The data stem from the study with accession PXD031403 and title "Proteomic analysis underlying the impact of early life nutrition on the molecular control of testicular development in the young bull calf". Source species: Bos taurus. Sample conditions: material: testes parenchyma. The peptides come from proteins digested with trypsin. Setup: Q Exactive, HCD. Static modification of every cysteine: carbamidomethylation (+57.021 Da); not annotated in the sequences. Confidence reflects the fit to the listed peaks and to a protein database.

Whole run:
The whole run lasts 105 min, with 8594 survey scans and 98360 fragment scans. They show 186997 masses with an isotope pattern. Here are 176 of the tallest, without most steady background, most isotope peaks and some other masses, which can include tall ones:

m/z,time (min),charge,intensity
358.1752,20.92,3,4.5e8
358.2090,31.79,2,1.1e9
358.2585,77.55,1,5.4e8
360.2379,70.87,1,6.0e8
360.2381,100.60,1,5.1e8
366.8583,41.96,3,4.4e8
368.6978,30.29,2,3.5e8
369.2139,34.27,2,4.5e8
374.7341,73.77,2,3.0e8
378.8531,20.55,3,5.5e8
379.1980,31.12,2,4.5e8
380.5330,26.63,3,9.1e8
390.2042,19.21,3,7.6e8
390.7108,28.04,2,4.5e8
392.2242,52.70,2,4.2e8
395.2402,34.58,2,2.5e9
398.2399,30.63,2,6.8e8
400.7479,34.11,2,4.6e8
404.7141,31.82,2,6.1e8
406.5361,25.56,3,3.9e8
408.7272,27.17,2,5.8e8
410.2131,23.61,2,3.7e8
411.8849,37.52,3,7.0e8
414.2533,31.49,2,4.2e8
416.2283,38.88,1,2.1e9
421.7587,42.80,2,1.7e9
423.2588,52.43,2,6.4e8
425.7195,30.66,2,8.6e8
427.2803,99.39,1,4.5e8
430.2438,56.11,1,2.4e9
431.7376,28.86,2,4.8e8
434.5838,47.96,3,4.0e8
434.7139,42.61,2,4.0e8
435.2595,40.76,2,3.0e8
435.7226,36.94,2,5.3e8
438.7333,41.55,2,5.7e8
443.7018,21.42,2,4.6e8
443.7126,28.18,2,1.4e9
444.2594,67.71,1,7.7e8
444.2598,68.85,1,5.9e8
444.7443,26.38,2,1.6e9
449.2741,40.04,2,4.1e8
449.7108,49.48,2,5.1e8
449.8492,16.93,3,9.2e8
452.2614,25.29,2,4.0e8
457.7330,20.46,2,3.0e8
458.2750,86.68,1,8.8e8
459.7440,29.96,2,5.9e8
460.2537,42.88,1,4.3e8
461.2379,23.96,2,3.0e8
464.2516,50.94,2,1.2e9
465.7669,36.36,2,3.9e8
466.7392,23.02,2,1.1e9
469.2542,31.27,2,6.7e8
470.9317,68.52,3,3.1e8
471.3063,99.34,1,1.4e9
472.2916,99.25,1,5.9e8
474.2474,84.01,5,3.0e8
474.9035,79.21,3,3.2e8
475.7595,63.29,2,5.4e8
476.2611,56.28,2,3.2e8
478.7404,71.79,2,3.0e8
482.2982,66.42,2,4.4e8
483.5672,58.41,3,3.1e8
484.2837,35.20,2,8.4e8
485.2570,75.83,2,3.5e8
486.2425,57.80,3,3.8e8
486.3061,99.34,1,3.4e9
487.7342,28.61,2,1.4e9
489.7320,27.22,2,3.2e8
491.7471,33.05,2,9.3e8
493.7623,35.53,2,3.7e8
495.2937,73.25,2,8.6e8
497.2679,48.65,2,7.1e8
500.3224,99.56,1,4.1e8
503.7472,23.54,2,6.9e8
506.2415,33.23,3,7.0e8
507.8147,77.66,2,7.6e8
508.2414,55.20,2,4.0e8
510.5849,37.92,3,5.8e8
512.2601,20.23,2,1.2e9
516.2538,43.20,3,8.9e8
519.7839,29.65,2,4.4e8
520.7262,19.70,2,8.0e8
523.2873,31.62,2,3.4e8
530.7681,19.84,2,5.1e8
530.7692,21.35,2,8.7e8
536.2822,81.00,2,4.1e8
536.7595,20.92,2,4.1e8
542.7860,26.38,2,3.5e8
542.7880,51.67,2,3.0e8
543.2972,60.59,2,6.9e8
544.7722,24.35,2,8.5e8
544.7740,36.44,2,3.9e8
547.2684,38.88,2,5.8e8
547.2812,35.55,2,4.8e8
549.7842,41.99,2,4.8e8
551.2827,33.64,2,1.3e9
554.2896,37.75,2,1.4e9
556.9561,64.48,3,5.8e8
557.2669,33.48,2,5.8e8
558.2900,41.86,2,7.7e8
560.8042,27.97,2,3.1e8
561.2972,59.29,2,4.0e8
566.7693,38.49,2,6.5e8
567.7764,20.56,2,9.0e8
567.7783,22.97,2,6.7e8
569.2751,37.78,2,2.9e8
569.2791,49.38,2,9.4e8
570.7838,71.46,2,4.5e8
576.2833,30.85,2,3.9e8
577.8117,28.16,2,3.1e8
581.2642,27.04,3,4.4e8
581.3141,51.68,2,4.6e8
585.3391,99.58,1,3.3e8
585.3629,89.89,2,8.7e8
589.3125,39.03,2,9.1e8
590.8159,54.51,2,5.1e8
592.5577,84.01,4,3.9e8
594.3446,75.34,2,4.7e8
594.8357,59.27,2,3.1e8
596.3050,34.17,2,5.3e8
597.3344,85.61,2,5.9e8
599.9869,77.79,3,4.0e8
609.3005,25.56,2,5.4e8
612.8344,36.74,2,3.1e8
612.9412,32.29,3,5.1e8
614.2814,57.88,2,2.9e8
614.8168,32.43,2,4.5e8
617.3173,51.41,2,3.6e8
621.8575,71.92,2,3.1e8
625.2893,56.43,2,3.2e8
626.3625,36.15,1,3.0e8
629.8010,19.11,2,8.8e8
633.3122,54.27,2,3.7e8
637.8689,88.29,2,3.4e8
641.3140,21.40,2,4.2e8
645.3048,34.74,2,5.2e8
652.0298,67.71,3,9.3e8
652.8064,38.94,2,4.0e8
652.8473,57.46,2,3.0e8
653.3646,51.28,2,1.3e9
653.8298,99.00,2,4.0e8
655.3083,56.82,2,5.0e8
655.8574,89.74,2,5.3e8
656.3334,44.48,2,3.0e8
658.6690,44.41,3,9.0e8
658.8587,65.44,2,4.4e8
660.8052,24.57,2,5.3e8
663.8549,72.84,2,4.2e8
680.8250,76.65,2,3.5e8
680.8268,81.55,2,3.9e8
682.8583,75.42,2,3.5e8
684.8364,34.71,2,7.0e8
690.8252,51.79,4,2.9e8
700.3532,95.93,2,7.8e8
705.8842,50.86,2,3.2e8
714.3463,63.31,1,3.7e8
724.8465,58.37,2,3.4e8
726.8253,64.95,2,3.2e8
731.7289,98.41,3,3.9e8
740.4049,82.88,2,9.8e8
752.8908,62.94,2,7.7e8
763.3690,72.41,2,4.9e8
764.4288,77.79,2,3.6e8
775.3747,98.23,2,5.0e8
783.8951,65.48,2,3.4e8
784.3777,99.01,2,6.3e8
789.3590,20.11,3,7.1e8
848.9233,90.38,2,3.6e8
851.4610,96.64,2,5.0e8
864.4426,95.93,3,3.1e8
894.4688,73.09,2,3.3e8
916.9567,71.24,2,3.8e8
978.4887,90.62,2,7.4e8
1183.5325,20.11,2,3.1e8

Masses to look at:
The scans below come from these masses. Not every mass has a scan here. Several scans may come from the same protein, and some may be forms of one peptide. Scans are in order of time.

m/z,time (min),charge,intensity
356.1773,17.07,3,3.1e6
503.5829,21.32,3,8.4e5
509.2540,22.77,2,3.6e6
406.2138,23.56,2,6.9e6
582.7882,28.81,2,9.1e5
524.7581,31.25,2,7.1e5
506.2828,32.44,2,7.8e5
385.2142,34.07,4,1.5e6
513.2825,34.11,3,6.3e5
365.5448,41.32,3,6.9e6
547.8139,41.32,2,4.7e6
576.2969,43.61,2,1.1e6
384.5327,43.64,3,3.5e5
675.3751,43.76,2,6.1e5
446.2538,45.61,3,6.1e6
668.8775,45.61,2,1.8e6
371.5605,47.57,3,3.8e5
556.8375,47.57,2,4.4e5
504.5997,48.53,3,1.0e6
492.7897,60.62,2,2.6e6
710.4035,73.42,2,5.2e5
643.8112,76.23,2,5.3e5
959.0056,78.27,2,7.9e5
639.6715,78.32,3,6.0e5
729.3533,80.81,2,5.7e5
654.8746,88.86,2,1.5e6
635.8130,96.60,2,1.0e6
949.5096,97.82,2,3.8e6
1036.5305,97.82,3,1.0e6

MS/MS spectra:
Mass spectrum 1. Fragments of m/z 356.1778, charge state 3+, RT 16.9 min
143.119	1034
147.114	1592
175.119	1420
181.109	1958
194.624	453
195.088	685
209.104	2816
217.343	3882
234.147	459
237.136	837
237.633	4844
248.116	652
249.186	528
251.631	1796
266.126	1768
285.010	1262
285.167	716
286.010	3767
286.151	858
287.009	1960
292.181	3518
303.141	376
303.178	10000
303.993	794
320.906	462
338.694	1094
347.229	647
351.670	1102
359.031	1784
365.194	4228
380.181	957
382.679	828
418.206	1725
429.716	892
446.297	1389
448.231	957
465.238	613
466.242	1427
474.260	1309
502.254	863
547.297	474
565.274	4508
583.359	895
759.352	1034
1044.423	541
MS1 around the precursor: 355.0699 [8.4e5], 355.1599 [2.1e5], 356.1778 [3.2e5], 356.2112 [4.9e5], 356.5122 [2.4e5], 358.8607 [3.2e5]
Possible identities:
#1 HAVGHFDQR 99%
Source protein: Elastin microfibril interfacer 3 (EMILIN3, F1N2E4)
Identified fragments:
- 175.119: y1
- 303.178: y2
- 418.206: y3
- 565.274: y4
- 351.670: y5 2+
- 759.352: y6
- 380.181: y6 2+
- 429.716: y7 2+
- 465.238: y8 2+
- 209.104: b2
- 365.194: b4
- 502.254: b5
- 251.631: b5 2+
- 382.679: b7 2+
- 285.167: y2-H2O
- 286.151: y2-NH3
- 181.109: a2
- 474.260: a5
- 195.088: internal GH

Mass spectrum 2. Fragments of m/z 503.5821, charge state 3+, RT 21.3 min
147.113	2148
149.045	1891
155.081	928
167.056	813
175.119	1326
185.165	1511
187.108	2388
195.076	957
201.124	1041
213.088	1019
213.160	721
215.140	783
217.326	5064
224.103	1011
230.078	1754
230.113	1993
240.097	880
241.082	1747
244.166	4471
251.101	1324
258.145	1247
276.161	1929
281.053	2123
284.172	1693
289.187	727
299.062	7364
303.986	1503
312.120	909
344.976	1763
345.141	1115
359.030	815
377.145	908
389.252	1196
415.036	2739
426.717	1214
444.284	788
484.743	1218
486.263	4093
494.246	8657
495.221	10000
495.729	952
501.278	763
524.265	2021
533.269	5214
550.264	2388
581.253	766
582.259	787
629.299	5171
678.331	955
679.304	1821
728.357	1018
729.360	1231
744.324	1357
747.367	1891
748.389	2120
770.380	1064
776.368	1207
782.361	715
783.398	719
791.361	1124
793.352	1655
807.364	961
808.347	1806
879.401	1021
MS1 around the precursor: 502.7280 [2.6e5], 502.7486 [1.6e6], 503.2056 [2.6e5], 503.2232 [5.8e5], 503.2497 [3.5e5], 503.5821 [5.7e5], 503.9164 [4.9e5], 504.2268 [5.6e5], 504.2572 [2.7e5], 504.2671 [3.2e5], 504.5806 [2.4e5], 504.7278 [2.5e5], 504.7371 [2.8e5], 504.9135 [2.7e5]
Possible identities:
#1 TQDVPPTSQGVDHK 90%
Source protein: Roundabout guidance receptor 1 (ROBO1, A0AAA9SYD9)
Identified fragments:
- 147.113: y1
- 284.172: y2
- 770.380: y7
- 484.743: y9 2+
- 533.269: y10 2+
- 230.113: b2
- 345.141: b3
- 524.265: y10-H2O 2+
- 213.088: b2-NH3

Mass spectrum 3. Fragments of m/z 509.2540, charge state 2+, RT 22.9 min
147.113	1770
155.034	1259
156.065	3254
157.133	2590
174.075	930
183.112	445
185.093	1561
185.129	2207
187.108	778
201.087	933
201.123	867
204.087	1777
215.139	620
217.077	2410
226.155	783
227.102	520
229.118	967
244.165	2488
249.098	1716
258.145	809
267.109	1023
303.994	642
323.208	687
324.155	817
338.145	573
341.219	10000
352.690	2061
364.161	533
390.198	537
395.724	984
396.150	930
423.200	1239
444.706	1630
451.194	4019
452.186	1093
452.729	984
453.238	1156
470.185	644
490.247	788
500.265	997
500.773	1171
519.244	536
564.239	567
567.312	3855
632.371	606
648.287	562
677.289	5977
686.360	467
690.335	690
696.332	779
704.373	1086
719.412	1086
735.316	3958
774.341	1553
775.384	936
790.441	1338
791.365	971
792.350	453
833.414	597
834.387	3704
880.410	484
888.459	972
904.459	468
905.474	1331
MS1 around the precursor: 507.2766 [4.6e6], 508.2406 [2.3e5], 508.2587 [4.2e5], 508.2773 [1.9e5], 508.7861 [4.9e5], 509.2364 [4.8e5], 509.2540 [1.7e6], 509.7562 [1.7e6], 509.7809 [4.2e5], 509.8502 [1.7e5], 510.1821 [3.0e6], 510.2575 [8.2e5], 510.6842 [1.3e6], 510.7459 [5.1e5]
Possible identities:
#1 [+42.0106]-AAEHPEPPK 99%
Source protein: Splicing factor 3b subunit 2 (SF3B2, F1MC31)
Identified fragments:
- 147.113: y1
- 244.165: y2
- 341.219: y3
- 567.312: y5
- 704.373: y6
- 352.690: y6 2+
- 833.414: y7
- 904.459: y8
- 452.729: y8 2+
- 185.093: b2
- 451.194: b4
- 677.289: b6
- 774.341: b7
- 226.155: y2-H2O
- 323.208: y3-H2O
- 453.238: y4-NH3
- 686.360: y6-H2O
- 423.200: a4
- 201.087: internal AE
- 227.102: internal PE
- 249.098: internal EH-H2O
- 267.109: internal EH
- 324.155: internal PEP
- 338.145: internal AEH
- 364.161: internal EHP

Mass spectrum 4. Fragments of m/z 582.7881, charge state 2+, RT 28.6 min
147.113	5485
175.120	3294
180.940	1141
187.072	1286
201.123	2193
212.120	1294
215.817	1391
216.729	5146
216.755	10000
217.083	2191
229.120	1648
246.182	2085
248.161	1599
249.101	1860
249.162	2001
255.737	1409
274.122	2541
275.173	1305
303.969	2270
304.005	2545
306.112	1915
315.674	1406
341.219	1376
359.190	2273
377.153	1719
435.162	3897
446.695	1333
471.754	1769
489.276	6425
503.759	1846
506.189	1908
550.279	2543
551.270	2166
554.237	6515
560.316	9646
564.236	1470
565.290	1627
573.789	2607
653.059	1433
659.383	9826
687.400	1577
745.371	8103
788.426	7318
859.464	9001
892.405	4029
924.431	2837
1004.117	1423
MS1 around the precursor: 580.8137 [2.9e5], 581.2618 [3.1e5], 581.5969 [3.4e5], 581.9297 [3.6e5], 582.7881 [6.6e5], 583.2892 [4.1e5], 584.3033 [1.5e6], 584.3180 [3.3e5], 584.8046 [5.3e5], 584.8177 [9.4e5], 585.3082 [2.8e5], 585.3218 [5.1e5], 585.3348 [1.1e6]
Possible identities:
#1 ASM[+15.9949]AEVAGGLSR 99%
Source protein: Elastin microfibril interfacer 3 (EMILIN3, F1N2E4)
Identified fragments:
- 175.120: y1
- 489.276: y5
- 560.316: y6
- 659.383: y7
- 788.426: y8
- 859.464: y9
- 503.759: y10 2+
- 306.112: b3
- 377.153: b4
- 506.189: b5
- 471.754: y10-CH4SO 2+
- 573.789: precursor-H2O 2+

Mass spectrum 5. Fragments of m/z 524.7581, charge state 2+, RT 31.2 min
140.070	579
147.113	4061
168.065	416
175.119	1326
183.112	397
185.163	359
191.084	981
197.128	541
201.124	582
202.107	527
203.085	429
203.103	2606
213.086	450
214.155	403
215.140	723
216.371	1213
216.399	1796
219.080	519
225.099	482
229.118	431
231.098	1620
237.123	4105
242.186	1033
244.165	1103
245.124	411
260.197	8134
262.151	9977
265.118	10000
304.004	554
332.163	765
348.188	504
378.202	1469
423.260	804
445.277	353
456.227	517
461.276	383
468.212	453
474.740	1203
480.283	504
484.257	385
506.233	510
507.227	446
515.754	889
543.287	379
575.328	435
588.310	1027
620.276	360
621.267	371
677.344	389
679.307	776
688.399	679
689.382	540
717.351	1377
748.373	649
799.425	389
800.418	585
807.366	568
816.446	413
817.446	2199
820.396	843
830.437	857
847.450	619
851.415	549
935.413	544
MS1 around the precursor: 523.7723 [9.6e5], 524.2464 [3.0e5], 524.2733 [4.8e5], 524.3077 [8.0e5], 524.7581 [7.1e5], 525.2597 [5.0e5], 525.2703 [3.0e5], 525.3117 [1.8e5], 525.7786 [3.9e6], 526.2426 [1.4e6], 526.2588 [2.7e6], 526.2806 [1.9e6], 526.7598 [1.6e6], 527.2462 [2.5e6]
Possible identities:
#1 LDYNTAHSK 25%
Source protein: E3 ubiquitin/ISG15 ligase TRIM25 (TRIM25, A6QLA8), if the peptide is right
Identified fragments:
- 147.113: y1
- 543.287: y5
- 820.396: y7
- 935.413: y8
- 468.212: y8 2+
- 229.118: b2
- 201.124: a2
- 515.754: precursor-H2O 2+

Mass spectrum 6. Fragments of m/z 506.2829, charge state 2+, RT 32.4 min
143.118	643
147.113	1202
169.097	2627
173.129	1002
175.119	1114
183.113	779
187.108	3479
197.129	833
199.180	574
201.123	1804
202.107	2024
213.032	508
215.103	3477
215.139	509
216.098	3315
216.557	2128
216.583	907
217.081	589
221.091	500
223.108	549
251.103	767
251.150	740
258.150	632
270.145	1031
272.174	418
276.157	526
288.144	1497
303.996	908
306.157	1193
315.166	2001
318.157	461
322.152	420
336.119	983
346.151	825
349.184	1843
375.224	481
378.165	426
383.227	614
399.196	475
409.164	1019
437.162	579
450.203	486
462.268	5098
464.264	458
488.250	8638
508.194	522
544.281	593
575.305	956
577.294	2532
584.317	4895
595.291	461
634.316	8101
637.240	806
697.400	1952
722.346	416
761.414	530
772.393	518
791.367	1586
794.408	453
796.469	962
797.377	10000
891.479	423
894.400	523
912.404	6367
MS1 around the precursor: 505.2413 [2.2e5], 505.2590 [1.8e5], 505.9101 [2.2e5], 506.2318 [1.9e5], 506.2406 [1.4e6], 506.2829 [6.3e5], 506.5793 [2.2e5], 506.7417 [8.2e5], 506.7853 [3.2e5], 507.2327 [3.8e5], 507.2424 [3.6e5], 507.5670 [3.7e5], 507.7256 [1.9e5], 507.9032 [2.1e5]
Possible identities:
#1 TNVLPSQPR 90%
Source protein: DNA-directed RNA polymerase II subunit GRINL1A (POLR2M, Q17QE3)
Identified fragments:
- 175.119: y1
- 272.174: y2
- 584.317: y5
- 697.400: y6
- 796.469: y7
- 216.098: b2
- 315.166: b3

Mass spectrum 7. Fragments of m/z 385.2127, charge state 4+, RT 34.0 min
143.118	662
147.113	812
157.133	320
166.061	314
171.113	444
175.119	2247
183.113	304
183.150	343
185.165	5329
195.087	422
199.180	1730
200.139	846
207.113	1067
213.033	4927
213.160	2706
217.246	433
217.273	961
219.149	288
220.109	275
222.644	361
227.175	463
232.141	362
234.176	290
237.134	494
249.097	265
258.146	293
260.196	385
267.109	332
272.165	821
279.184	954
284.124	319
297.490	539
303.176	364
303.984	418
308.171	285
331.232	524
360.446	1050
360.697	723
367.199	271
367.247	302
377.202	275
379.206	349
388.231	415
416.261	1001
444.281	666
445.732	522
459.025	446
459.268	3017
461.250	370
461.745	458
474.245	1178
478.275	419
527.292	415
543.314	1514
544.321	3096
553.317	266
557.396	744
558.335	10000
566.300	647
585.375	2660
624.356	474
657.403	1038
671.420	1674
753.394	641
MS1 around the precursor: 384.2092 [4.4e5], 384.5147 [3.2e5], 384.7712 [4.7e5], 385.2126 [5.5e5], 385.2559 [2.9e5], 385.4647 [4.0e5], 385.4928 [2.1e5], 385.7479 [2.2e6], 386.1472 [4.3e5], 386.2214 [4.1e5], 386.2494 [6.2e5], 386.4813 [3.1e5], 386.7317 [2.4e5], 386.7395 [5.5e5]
Possible identities:
#1 VHGLALGHEAHLQR 90%
Source protein: Elastin microfibril interfacer 3 (EMILIN3, F1N2E4)
Identified fragments:
- 175.119: y1
- 303.176: y2
- 416.261: y3
- 553.317: y4
- 624.356: y5
- 753.394: y6
- 377.202: y6 2+
- 445.732: y7 2+
- 297.490: y7 3+
- 474.245: y8 2+
- 566.300: y10 2+
- 360.446: y13 4+
- 237.134: b2
- 478.275: b5
- 360.697: y13 4+ M+1

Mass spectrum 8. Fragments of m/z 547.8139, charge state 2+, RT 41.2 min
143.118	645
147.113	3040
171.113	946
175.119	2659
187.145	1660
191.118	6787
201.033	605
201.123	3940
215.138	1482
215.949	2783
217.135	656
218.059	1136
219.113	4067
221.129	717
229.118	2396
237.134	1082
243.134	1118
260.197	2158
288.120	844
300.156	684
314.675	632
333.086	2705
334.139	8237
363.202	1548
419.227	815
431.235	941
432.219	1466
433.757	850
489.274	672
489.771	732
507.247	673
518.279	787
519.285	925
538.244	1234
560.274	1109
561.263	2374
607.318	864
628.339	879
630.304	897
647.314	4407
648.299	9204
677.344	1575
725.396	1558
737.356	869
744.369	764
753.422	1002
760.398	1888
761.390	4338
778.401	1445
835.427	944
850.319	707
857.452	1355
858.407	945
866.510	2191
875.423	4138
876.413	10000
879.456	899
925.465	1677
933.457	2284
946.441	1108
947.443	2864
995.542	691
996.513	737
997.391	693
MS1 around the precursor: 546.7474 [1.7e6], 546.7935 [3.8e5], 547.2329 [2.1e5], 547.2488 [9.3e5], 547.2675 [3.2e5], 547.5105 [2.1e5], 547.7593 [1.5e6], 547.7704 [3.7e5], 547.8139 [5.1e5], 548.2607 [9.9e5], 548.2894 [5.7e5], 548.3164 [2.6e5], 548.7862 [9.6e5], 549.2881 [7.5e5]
Possible identities:
#1 VELNHELIK 90%
Source protein: E3 ubiquitin/ISG15 ligase TRIM25 (TRIM25, A6QLA8)
Identified fragments:
- 147.113: y1
- 260.197: y2
- 753.422: y6
- 866.510: y7
- 433.757: y7 2+
- 995.542: y8
- 229.118: b2
- 835.427: b7
- 489.274: y8-H2O 2+
- 489.771: y8-NH3 2+
- 201.123: a2
Further peaks fit a co-eluting peptide: FADLSEAANR (2+), giving y1 175.119, b2 219.113, b3 334.139, y4 431.235, y5 560.274, y7 760.398, y8 875.423

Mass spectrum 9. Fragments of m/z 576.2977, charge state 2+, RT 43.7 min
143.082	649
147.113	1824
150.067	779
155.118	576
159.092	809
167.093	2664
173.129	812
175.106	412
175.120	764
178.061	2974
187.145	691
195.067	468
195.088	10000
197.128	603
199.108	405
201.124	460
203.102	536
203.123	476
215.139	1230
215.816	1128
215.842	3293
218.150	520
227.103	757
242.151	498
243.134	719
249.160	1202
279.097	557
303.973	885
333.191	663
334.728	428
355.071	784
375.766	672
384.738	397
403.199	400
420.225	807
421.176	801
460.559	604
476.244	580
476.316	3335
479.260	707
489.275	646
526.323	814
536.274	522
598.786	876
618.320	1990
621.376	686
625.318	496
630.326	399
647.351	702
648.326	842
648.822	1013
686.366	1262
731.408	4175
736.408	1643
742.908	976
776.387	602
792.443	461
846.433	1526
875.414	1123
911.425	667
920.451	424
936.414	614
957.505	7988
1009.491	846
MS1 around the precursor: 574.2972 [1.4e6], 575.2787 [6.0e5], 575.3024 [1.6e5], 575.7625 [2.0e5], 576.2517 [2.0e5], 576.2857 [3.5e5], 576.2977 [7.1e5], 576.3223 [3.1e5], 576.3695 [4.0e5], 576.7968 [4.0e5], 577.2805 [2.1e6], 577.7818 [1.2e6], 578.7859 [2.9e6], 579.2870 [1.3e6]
Possible identities:
#1 GHPEPTISWK 99%
Source protein: Roundabout guidance receptor 1 (ROBO1, A0AAA9SYD9)
Identified fragments:
- 147.113: y1
- 333.191: y2
- 420.225: y3
- 731.408: y6
- 957.505: y8
- 479.260: y8 2+
- 195.088: b2
- 403.199: y3-NH3
- 167.093: a2
- 625.318: internal PEPTIS
- 159.092: imm. W

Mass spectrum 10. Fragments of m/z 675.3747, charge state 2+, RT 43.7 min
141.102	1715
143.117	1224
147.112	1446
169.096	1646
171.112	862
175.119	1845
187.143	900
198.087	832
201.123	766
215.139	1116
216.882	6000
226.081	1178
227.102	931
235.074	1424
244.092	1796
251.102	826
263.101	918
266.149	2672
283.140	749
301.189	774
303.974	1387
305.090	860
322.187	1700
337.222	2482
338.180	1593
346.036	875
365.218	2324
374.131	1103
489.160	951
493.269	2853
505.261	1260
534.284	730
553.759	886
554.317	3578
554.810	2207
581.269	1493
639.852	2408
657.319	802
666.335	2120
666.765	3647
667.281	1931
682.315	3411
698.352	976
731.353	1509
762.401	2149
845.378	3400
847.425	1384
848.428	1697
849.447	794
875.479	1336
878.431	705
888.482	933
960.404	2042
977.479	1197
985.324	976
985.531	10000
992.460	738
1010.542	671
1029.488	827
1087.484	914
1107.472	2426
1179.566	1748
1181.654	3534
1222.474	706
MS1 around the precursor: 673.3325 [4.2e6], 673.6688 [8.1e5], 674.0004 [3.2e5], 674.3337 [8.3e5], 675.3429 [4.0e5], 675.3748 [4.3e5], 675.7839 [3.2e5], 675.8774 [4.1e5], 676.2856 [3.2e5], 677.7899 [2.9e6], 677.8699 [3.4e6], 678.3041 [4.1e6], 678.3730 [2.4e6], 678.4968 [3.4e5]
Possible identities:
#1 APPVPPTSASLNAK 90%
Source protein: E3 ubiquitin/ISG15 ligase TRIM25 (TRIM25, A6QLA8)
Identified fragments:
- 147.112: y1
- 888.482: y9
- 985.531: y10
- 493.269: y10 2+
- 1181.654: y12
- 639.852: y13 2+
- 169.096: b2
- 266.149: b3
- 365.218: b4
- 201.123: y2-NH3
- 534.284: y11-NH3 2+
- 141.102: a2
- 337.222: a4
Further peaks fit a co-eluting peptide: QDFDYTNEYR (2+), giving y1 175.119, b2 244.092, y2 338.180, y4 581.269, y5 682.315, y6 845.378, y7 960.404, y8 1107.472

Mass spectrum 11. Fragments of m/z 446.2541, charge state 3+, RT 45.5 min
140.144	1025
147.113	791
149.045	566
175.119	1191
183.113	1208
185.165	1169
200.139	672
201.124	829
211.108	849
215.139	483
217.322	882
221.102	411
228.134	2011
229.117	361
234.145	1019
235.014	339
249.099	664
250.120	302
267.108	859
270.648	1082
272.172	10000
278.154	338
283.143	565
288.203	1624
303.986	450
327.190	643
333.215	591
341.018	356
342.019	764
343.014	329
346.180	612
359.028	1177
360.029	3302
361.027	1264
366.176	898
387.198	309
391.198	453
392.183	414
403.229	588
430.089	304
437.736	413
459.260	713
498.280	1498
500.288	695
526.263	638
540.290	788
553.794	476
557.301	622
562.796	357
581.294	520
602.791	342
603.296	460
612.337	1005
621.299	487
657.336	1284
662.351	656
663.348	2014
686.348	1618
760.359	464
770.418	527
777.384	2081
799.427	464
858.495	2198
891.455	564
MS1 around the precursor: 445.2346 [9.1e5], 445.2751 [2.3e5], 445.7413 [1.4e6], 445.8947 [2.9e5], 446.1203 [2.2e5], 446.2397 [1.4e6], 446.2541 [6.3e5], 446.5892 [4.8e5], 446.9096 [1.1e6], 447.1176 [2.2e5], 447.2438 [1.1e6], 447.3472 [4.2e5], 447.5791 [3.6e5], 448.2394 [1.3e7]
Possible identities:
#1 IVEHPSDLIVSK 99%
Source protein: Roundabout guidance receptor 1 (ROBO1, A0AAA9SYD9)
Identified fragments:
- 147.113: y1
- 234.145: y2
- 333.215: y3
- 858.495: y8
- 498.280: y9 2+
- 562.796: y10 2+
- 612.337: y11 2+
- 663.348: b6
- 891.455: b8
- 215.139: y4-NH3 2+
- 553.794: y10-H2O 2+
- 760.359: b7-H2O
- 185.165: a2
- 366.176: internal VEH
Further peaks fit a co-eluting peptide: RTLEGELHDLR (3+), giving y1 175.119, y2 288.203, y3 403.229, y4 540.290, b5 557.301, b6 686.348, b7 799.427

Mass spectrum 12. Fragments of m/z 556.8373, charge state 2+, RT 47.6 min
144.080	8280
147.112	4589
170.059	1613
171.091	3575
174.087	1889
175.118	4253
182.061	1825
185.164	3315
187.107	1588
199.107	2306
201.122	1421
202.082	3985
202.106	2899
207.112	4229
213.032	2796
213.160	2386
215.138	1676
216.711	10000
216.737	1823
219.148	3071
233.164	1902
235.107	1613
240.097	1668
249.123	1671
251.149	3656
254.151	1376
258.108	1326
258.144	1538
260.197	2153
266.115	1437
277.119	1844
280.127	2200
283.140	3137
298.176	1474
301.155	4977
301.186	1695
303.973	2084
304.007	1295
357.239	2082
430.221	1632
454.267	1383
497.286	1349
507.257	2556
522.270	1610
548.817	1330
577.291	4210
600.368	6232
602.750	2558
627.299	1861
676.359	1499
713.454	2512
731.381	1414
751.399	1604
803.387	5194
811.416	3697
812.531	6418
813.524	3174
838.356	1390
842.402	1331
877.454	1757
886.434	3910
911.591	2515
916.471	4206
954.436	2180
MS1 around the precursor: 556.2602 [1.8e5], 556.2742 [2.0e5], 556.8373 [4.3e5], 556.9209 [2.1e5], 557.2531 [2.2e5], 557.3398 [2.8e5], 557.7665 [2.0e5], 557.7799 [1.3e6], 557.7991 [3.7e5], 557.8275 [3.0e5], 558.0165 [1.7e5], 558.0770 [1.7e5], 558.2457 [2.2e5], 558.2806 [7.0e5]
Possible identities:
#1 NSVVIPDLKK 99%
Source protein: Roundabout guidance receptor 1 (ROBO1, A0AAA9SYD9)
Identified fragments:
- 147.112: y1
- 600.368: y5
- 713.454: y6
- 812.531: y7
- 911.591: y8
- 202.082: b2
- 283.140: b3-H2O
- 174.087: a2
- 454.267: internal PDLK

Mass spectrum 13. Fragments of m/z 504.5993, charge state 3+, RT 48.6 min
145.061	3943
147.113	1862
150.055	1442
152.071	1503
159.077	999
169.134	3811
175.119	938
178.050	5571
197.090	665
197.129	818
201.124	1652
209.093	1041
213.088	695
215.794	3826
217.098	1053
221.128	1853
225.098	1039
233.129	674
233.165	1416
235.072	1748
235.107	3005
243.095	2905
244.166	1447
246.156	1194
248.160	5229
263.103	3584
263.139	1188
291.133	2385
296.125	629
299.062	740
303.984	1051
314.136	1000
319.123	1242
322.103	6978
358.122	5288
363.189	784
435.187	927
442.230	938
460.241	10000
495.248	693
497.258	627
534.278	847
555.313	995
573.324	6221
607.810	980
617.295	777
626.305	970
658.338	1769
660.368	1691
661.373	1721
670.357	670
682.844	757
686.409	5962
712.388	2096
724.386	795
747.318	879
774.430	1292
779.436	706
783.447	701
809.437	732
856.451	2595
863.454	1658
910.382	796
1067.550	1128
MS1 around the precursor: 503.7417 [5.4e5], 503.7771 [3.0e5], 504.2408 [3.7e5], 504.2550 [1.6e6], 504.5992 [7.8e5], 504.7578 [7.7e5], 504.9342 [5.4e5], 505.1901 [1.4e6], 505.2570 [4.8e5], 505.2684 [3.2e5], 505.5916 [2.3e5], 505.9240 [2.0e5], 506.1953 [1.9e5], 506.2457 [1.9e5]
Possible identities:
#1 PVTFGSSEHLVNPK 45%
Source protein: E3 ubiquitin/ISG15 ligase TRIM25 (TRIM25, A6QLA8), if the peptide is right
Identified fragments:
- 147.113: y1
- 244.166: y2
- 1067.550: y10
- 534.278: y10 2+
- 607.810: y11 2+
- 658.338: y12 2+
- 197.129: b2
- 497.258: y9-NH3 2+
- 626.305: b12-NH3 2+
- 169.134: a2

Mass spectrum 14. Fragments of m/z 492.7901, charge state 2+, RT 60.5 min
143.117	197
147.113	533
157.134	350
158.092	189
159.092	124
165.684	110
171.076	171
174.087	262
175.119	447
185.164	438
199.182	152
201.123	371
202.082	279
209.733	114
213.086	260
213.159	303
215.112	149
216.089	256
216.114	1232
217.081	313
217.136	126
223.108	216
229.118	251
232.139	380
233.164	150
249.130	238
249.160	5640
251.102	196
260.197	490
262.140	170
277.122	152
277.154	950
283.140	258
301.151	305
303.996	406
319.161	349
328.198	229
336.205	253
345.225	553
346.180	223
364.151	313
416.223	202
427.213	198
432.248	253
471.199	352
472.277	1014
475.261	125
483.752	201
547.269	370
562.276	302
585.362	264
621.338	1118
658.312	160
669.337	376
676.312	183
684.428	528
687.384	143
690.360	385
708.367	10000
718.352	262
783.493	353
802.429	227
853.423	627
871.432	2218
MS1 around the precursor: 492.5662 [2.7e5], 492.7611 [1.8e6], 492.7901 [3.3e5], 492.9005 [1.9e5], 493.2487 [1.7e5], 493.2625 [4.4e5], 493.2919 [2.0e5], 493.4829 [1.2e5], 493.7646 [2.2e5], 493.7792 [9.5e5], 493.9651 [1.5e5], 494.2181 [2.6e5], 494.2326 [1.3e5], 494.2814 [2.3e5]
Relative to scan 12, this peptide measures about 128.09 Da lighter. The peaks in common include scan 12's b2 and y1. Moved by the same mass: that scan's y5 to 472.277 (y4 here), y6 to 585.362 (y5 here), y7 to 684.428 (y6 here), y8 to 783.493 (y7 here).
Possible identities:
#1 NSVVIPDLK 99%
Source protein: Roundabout guidance receptor 1 (ROBO1, A0AAA9SYD9)
Identified fragments:
- 147.113: y1
- 260.197: y2
- 472.277: y4
- 585.362: y5
- 684.428: y6
- 783.493: y7
- 202.082: b2
- 301.151: b3
- 283.140: b3-H2O
- 174.087: a2
Further peaks fit a co-eluting peptide: VVHAFDMEDLGDK (3+), giving y2 262.140, y3 319.161, b3 336.205, y4 432.248, y5 547.269, b6 669.337, y6 676.312

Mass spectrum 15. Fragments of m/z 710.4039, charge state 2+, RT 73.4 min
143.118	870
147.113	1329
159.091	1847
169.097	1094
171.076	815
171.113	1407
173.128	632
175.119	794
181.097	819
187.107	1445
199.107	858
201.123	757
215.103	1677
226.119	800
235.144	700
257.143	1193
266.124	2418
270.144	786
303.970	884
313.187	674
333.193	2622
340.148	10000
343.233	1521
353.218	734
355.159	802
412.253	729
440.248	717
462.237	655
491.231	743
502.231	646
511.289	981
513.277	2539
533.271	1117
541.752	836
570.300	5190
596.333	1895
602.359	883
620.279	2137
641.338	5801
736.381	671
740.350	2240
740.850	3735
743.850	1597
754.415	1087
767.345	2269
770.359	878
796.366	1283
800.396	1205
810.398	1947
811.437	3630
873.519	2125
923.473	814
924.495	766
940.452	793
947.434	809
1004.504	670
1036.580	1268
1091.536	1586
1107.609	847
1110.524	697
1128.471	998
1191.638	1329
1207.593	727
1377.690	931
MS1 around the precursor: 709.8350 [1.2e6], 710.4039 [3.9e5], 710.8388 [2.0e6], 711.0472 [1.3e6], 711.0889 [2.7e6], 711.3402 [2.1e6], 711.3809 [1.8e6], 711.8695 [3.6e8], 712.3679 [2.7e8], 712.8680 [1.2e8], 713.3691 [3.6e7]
Possible identities:
#1 LAQAYGTLSGLVAR 90%
Source protein: Elastin microfibril interfacer 3 (EMILIN3, F1N2E4)
Identified fragments:
- 175.119: y1
- 602.359: y6
- 873.519: y9
- 1036.580: y10
- 1107.609: y11
- 313.187: b3
Further peaks fit a co-eluting peptide: HQPQEFPTYVEPTNDEICEAFRK (4+), giving y1 147.113, b2 266.124, b5 620.279, b6 767.345, y6 810.398, y7 923.473

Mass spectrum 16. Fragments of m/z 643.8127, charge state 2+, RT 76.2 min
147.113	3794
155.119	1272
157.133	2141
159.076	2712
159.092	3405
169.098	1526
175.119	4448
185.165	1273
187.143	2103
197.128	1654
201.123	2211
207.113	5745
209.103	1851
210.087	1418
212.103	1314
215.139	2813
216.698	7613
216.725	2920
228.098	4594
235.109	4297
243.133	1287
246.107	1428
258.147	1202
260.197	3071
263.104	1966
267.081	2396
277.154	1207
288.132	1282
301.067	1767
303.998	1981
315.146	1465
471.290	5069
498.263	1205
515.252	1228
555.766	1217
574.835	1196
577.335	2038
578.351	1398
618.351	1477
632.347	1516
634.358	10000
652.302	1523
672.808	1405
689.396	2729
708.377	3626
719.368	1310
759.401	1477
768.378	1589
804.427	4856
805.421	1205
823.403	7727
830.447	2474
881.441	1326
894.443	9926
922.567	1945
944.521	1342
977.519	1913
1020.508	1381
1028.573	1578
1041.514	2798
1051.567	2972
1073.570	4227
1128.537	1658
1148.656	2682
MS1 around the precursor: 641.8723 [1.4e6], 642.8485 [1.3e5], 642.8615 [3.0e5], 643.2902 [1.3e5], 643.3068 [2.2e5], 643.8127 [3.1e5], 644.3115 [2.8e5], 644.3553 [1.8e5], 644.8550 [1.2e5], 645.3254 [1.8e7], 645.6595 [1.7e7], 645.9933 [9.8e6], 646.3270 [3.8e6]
Possible identities:
#1 ASSFADMM[+15.9949]GILK 95%
Source protein: Mitochondrial fission regulator 1-like (MTFR1L, Q3ZBW7)
Identified fragments:
- 147.113: y1
- 260.197: y2
- 577.335: y5
- 708.377: y6
- 823.403: y7
- 894.443: y8
- 1041.514: y9
- 1128.537: y10
- 159.076: b2
- 246.107: b3
- 759.401: y7-CH4SO
- 830.447: y8-CH4SO
- 555.766: y10-H2O 2+
- 228.098: b3-H2O

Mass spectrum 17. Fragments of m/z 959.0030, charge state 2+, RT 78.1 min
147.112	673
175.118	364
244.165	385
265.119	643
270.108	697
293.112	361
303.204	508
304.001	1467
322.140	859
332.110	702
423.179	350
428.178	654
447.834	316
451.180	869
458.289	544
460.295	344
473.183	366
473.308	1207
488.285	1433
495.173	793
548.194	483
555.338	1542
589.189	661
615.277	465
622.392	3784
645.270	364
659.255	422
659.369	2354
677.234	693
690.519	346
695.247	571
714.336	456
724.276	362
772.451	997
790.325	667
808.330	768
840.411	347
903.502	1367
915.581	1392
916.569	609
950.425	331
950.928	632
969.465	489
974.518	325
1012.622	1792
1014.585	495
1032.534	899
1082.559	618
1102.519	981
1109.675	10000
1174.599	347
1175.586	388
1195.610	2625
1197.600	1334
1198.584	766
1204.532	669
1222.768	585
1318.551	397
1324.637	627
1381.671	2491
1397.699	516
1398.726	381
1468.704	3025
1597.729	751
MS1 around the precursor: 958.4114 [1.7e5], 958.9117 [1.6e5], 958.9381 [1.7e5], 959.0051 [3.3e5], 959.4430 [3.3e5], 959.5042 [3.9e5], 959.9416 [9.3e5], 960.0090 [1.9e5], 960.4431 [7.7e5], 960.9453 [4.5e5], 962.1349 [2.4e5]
Possible identities:
#1 EAYTDDLPPPPVPPPAIK 90%
Source protein: Roundabout guidance receptor 1 (ROBO1, A0AAA9SYD9)
Identified fragments:
- 147.112: y1
- 622.392: y6
- 915.581: y9
- 458.289: y9 2+
- 1012.622: y10
- 1109.675: y11
- 555.338: y11 2+
- 1222.768: y12
- 695.247: b6
- 808.330: b7
- 677.234: b6-H2O
- 790.325: b7-H2O
- 332.110: internal TDD
- 451.180: internal AYTD
- 488.285: internal PPPPV
- 495.173: internal YTDD

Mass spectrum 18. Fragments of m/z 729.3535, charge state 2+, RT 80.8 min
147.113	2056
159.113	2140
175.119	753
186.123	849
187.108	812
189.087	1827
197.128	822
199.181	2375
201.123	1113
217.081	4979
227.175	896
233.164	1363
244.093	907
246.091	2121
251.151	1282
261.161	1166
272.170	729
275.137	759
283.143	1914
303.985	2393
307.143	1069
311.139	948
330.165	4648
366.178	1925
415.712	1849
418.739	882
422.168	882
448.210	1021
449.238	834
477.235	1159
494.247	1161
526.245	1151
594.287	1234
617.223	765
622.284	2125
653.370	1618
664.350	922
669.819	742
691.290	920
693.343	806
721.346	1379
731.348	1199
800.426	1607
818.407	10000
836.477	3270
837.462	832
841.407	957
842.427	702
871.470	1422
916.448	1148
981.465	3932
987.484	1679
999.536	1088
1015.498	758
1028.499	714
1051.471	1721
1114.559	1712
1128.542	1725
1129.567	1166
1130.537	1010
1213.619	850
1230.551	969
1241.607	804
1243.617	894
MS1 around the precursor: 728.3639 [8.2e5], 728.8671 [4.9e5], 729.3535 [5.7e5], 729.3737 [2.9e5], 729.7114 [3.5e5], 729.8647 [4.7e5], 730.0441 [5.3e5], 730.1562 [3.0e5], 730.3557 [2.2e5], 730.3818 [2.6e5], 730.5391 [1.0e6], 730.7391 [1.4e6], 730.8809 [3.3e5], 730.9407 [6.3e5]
Possible identities:
#1 SELFYPVSLDCK 99%
Source protein: DNA-directed RNA polymerase II subunit GRINL1A (POLR2M, Q17QE3)
Identified fragments:
- 147.113: y1
- 307.143: y2
- 422.168: y3
- 622.284: y5
- 721.346: y6
- 818.407: y7
- 981.465: y8
- 1128.542: y9
- 1241.607: y10
- 217.081: b2
- 330.165: b3
- 477.235: b4
- 189.087: a2
- 449.238: a4

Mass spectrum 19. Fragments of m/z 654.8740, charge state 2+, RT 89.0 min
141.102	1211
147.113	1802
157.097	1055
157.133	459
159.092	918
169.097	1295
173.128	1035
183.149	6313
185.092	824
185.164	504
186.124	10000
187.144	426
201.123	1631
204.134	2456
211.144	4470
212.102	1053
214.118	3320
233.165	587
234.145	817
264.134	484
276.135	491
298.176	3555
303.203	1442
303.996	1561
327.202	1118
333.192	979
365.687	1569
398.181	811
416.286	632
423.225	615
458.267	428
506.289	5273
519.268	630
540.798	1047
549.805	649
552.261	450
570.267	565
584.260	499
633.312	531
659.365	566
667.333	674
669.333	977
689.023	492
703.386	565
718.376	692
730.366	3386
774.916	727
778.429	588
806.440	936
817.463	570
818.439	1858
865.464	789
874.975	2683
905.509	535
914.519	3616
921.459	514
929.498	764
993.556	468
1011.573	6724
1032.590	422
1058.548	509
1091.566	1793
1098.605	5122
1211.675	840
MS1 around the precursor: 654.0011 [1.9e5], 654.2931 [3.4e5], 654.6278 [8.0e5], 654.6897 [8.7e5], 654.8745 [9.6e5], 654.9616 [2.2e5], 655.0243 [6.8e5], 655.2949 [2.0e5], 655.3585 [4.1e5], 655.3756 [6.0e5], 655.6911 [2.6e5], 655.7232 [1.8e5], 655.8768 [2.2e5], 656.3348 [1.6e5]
Possible identities:
#1 PLSPPLDEILSK 99%
Source protein: Elastin microfibril interfacer 3 (EMILIN3, F1N2E4)
Identified fragments:
- 147.113: y1
- 234.145: y2
- 817.463: y7
- 914.519: y8
- 1011.573: y9
- 506.289: y9 2+
- 1098.605: y10
- 549.805: y10 2+
- 211.144: b2
- 298.176: b3
- 993.556: y9-H2O
- 540.798: y10-H2O 2+
- 183.149: a2
- 157.097: internal SP-CO
- 173.128: internal LS-CO
- 185.092: internal SP
- 201.123: internal LS
- 423.225: internal PPLD

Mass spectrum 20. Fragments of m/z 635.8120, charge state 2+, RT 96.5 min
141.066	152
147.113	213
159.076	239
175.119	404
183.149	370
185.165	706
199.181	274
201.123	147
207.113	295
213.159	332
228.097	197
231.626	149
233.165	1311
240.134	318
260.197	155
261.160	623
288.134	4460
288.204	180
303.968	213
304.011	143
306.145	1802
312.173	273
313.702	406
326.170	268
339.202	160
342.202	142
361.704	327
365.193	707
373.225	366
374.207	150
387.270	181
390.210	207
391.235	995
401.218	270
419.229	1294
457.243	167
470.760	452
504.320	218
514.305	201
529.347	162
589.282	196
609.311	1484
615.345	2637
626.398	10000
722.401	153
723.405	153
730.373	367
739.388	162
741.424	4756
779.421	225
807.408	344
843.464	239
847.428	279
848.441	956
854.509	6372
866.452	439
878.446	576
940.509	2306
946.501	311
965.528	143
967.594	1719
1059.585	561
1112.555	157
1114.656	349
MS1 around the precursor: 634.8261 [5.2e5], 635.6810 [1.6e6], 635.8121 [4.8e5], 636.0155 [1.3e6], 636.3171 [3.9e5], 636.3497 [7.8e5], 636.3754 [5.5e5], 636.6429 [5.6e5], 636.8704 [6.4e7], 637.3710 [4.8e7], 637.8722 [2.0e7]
Relative to scan 16, the neutral mass is about 16.00 Da lighter. Recurring here: that scan's b2, y1 and y2. Moved by the same mass: that scan's y7 to 807.408, y8 to 878.446, y10 to 1112.555.
Possible identities:
#1 ASSFADMMGILK 90%
Source protein: Mitochondrial fission regulator 1-like (MTFR1L, Q3ZBW7)
Identified fragments:
- 147.113: y1
- 260.197: y2
- 807.408: y7
- 878.446: y8
- 1112.555: y10
- 159.076: b2
- 141.066: b2-H2O
- 228.097: b3-H2O
Further peaks fit a co-eluting peptide: HAGVPFLGSVPLDPELTR (3+), giving y1 175.119, b4 365.193, b6 609.311, y5 615.345, b7 722.401, y6 730.373, b8 779.421, b9 866.452, y8 940.509

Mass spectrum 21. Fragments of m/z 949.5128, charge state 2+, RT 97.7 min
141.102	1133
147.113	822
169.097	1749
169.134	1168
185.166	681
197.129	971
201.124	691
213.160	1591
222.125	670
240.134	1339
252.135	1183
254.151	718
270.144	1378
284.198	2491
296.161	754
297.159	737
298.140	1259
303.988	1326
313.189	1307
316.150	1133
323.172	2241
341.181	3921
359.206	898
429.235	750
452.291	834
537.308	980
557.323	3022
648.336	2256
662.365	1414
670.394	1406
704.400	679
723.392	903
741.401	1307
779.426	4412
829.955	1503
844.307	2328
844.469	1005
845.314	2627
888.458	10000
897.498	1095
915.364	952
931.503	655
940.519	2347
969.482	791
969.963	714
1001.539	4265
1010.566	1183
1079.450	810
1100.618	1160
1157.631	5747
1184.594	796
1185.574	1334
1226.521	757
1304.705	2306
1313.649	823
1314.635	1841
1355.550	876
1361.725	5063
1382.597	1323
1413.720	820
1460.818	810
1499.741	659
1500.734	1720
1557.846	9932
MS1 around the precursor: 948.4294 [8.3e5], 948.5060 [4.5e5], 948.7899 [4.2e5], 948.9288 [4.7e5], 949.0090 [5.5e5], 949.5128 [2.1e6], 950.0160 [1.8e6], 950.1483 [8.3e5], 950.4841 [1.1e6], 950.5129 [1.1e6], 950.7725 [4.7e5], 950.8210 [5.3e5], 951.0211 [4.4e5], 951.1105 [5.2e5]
Possible identities:
#1 APATPVGFGVIPEGFVSPR 99%
Source protein: Elastin microfibril interfacer 3 (EMILIN3, F1N2E4)
Identified fragments:
- 359.206: y3
- 662.365: y6
- 888.458: y8
- 1001.539: y9
- 1100.618: y10
- 1157.631: y11
- 1304.705: y12
- 1361.725: y13
- 1460.818: y14
- 1557.846: y15
- 779.426: y15 2+
- 829.955: y16 2+
- 169.097: b2
- 240.134: b3
- 341.181: b4
- 537.308: b6
- 741.401: b8
- 897.498: b10
- 1010.566: b11
- 222.125: b3-H2O
- 323.172: b4-H2O
- 723.392: b8-H2O
- 141.102: a2
- 313.189: a4
- 940.519: precursor-H2O 2+
- 169.134: internal PV-CO
- 185.166: internal VI-CO
- 197.129: internal PV
- 213.160: internal VI
- 252.135: internal PAT-H2O
- 254.151: internal PVG
- 270.144: internal PAT

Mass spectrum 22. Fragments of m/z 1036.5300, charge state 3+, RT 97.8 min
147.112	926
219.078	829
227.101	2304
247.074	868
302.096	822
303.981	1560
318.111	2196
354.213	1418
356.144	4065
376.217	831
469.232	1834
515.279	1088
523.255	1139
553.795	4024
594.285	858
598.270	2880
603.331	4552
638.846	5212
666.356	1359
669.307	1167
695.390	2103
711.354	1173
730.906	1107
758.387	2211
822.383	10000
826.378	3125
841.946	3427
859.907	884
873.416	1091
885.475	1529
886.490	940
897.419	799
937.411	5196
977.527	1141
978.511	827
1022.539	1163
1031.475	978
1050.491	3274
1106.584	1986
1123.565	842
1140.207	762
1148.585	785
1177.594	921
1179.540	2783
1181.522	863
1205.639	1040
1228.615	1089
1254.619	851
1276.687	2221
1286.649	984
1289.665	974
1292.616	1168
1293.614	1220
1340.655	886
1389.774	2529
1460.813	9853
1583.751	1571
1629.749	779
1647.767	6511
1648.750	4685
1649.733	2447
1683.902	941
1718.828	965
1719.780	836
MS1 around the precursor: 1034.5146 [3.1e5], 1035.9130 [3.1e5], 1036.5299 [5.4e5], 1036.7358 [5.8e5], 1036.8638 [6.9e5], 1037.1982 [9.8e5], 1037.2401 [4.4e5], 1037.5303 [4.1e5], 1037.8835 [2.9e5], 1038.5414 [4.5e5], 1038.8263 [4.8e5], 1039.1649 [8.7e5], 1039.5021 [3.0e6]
Possible identities:
#1 KGPAPELQGVEVALAPEELELDPMAM[+15.9949]TQK 98%
Source protein: Splicing factor 3b subunit 2 (SF3B2, F1MC31)
Identified fragments:
- 147.112: y1
- 376.217: y3
- 523.255: y4
- 594.285: y5
- 822.383: y7
- 937.411: y8
- 1050.491: y9
- 1179.540: y10
- 1292.616: y11
- 1647.767: y14
- 859.907: y15 2+
- 354.213: b4
- 977.527: b10
- 1106.584: b11
- 553.795: b11 2+
- 1205.639: b12
- 603.331: b12 2+
- 1276.687: b13
- 638.846: b13 2+
- 1389.774: b14
- 695.390: b14 2+
- 1460.813: b15
- 730.906: b15 2+
- 758.387: y7-CH4SO
- 873.416: y8-CH4SO
- 1228.615: y11-CH4SO
- 1583.751: y14-CH4SO
- 1629.749: y14-H2O
- 219.078: internal AM[+15.9949]
- 227.101: internal PE
- 356.144: internal PEE
- 469.232: internal PEEL
- 598.270: internal PEELE
- 711.354: internal PEELEL
- 1293.614: y11 M+1

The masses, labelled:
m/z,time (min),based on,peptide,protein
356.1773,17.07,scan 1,HAVGHFDQR,EMILIN3
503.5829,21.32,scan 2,TQDVPPTSQGVDHK,ROBO1
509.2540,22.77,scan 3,[+42.0106]-AAEHPEPPK,SF3B2
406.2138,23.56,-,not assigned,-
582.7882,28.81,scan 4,ASM[+15.9949]AEVAGGLSR,EMILIN3
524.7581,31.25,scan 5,LDYNTAHSK (only a guess),"TRIM25, if the peptide is right"
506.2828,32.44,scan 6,TNVLPSQPR,POLR2M
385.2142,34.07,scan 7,VHGLALGHEAHLQR,EMILIN3
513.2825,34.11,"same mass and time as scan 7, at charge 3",VHGLALGHEAHLQR,EMILIN3
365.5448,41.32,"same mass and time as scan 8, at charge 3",VELNHELIK,TRIM25
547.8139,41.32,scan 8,VELNHELIK,TRIM25
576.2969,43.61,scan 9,GHPEPTISWK,ROBO1
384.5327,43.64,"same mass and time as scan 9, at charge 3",GHPEPTISWK,ROBO1
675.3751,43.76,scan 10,APPVPPTSASLNAK,TRIM25
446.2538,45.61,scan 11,IVEHPSDLIVSK,ROBO1
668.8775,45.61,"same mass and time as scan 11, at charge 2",IVEHPSDLIVSK,ROBO1
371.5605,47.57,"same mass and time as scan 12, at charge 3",NSVVIPDLKK,ROBO1
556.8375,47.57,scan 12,NSVVIPDLKK,ROBO1
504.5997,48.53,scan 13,PVTFGSSEHLVNPK (only a guess),"TRIM25, if the peptide is right"
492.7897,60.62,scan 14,NSVVIPDLK,ROBO1
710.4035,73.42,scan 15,LAQAYGTLSGLVAR,EMILIN3
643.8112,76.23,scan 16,ASSFADMM[+15.9949]GILK,MTFR1L
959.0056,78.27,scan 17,EAYTDDLPPPPVPPPAIK,ROBO1
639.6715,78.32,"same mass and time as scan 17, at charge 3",EAYTDDLPPPPVPPPAIK,ROBO1
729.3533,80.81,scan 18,SELFYPVSLDCK,POLR2M
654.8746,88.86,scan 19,PLSPPLDEILSK,EMILIN3
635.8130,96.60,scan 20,ASSFADMMGILK,MTFR1L
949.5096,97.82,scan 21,APATPVGFGVIPEGFVSPR,EMILIN3
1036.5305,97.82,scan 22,KGPAPELQGVEVALAPEELELDPMAM[+15.9949]TQK,SF3B2

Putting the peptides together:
- Scans 1, 4, 7, 15, 19 and 21: 6 peptides of Elastin microfibril interfacer 3 (EMILIN3, F1N2E4). These scans cover residues 317-330, 343-361, 367-378, 396-409, 787-798 and 808-816 of its 890 residues.
- Scans 2, 9, 11, 12, 14 and 17: 6 peptides of Roundabout guidance receptor 1 (ROBO1, A0AAA9SYD9). These scans cover residues 70-81, 196-205, 657-670, 737-746 and 1477-1494 of its 1653 residues.
- Scans 3 and 22: 2 peptides of Splicing factor 3b subunit 2 (SF3B2, F1MC31). These scans cover residues 2-10 and 815-843 of its 895 residues.
- Scans 6 and 18: 2 peptides of DNA-directed RNA polymerase II subunit GRINL1A (POLR2M, Q17QE3). These scans cover residues 72-83 and 252-260 of its 370 residues.
- Scans 8 and 10: 2 peptides of E3 ubiquitin/ISG15 ligase TRIM25 (TRIM25, A6QLA8). These scans cover residues 328-336 and 427-440 of its 631 residues. Scans 5 and 13 may belong here too.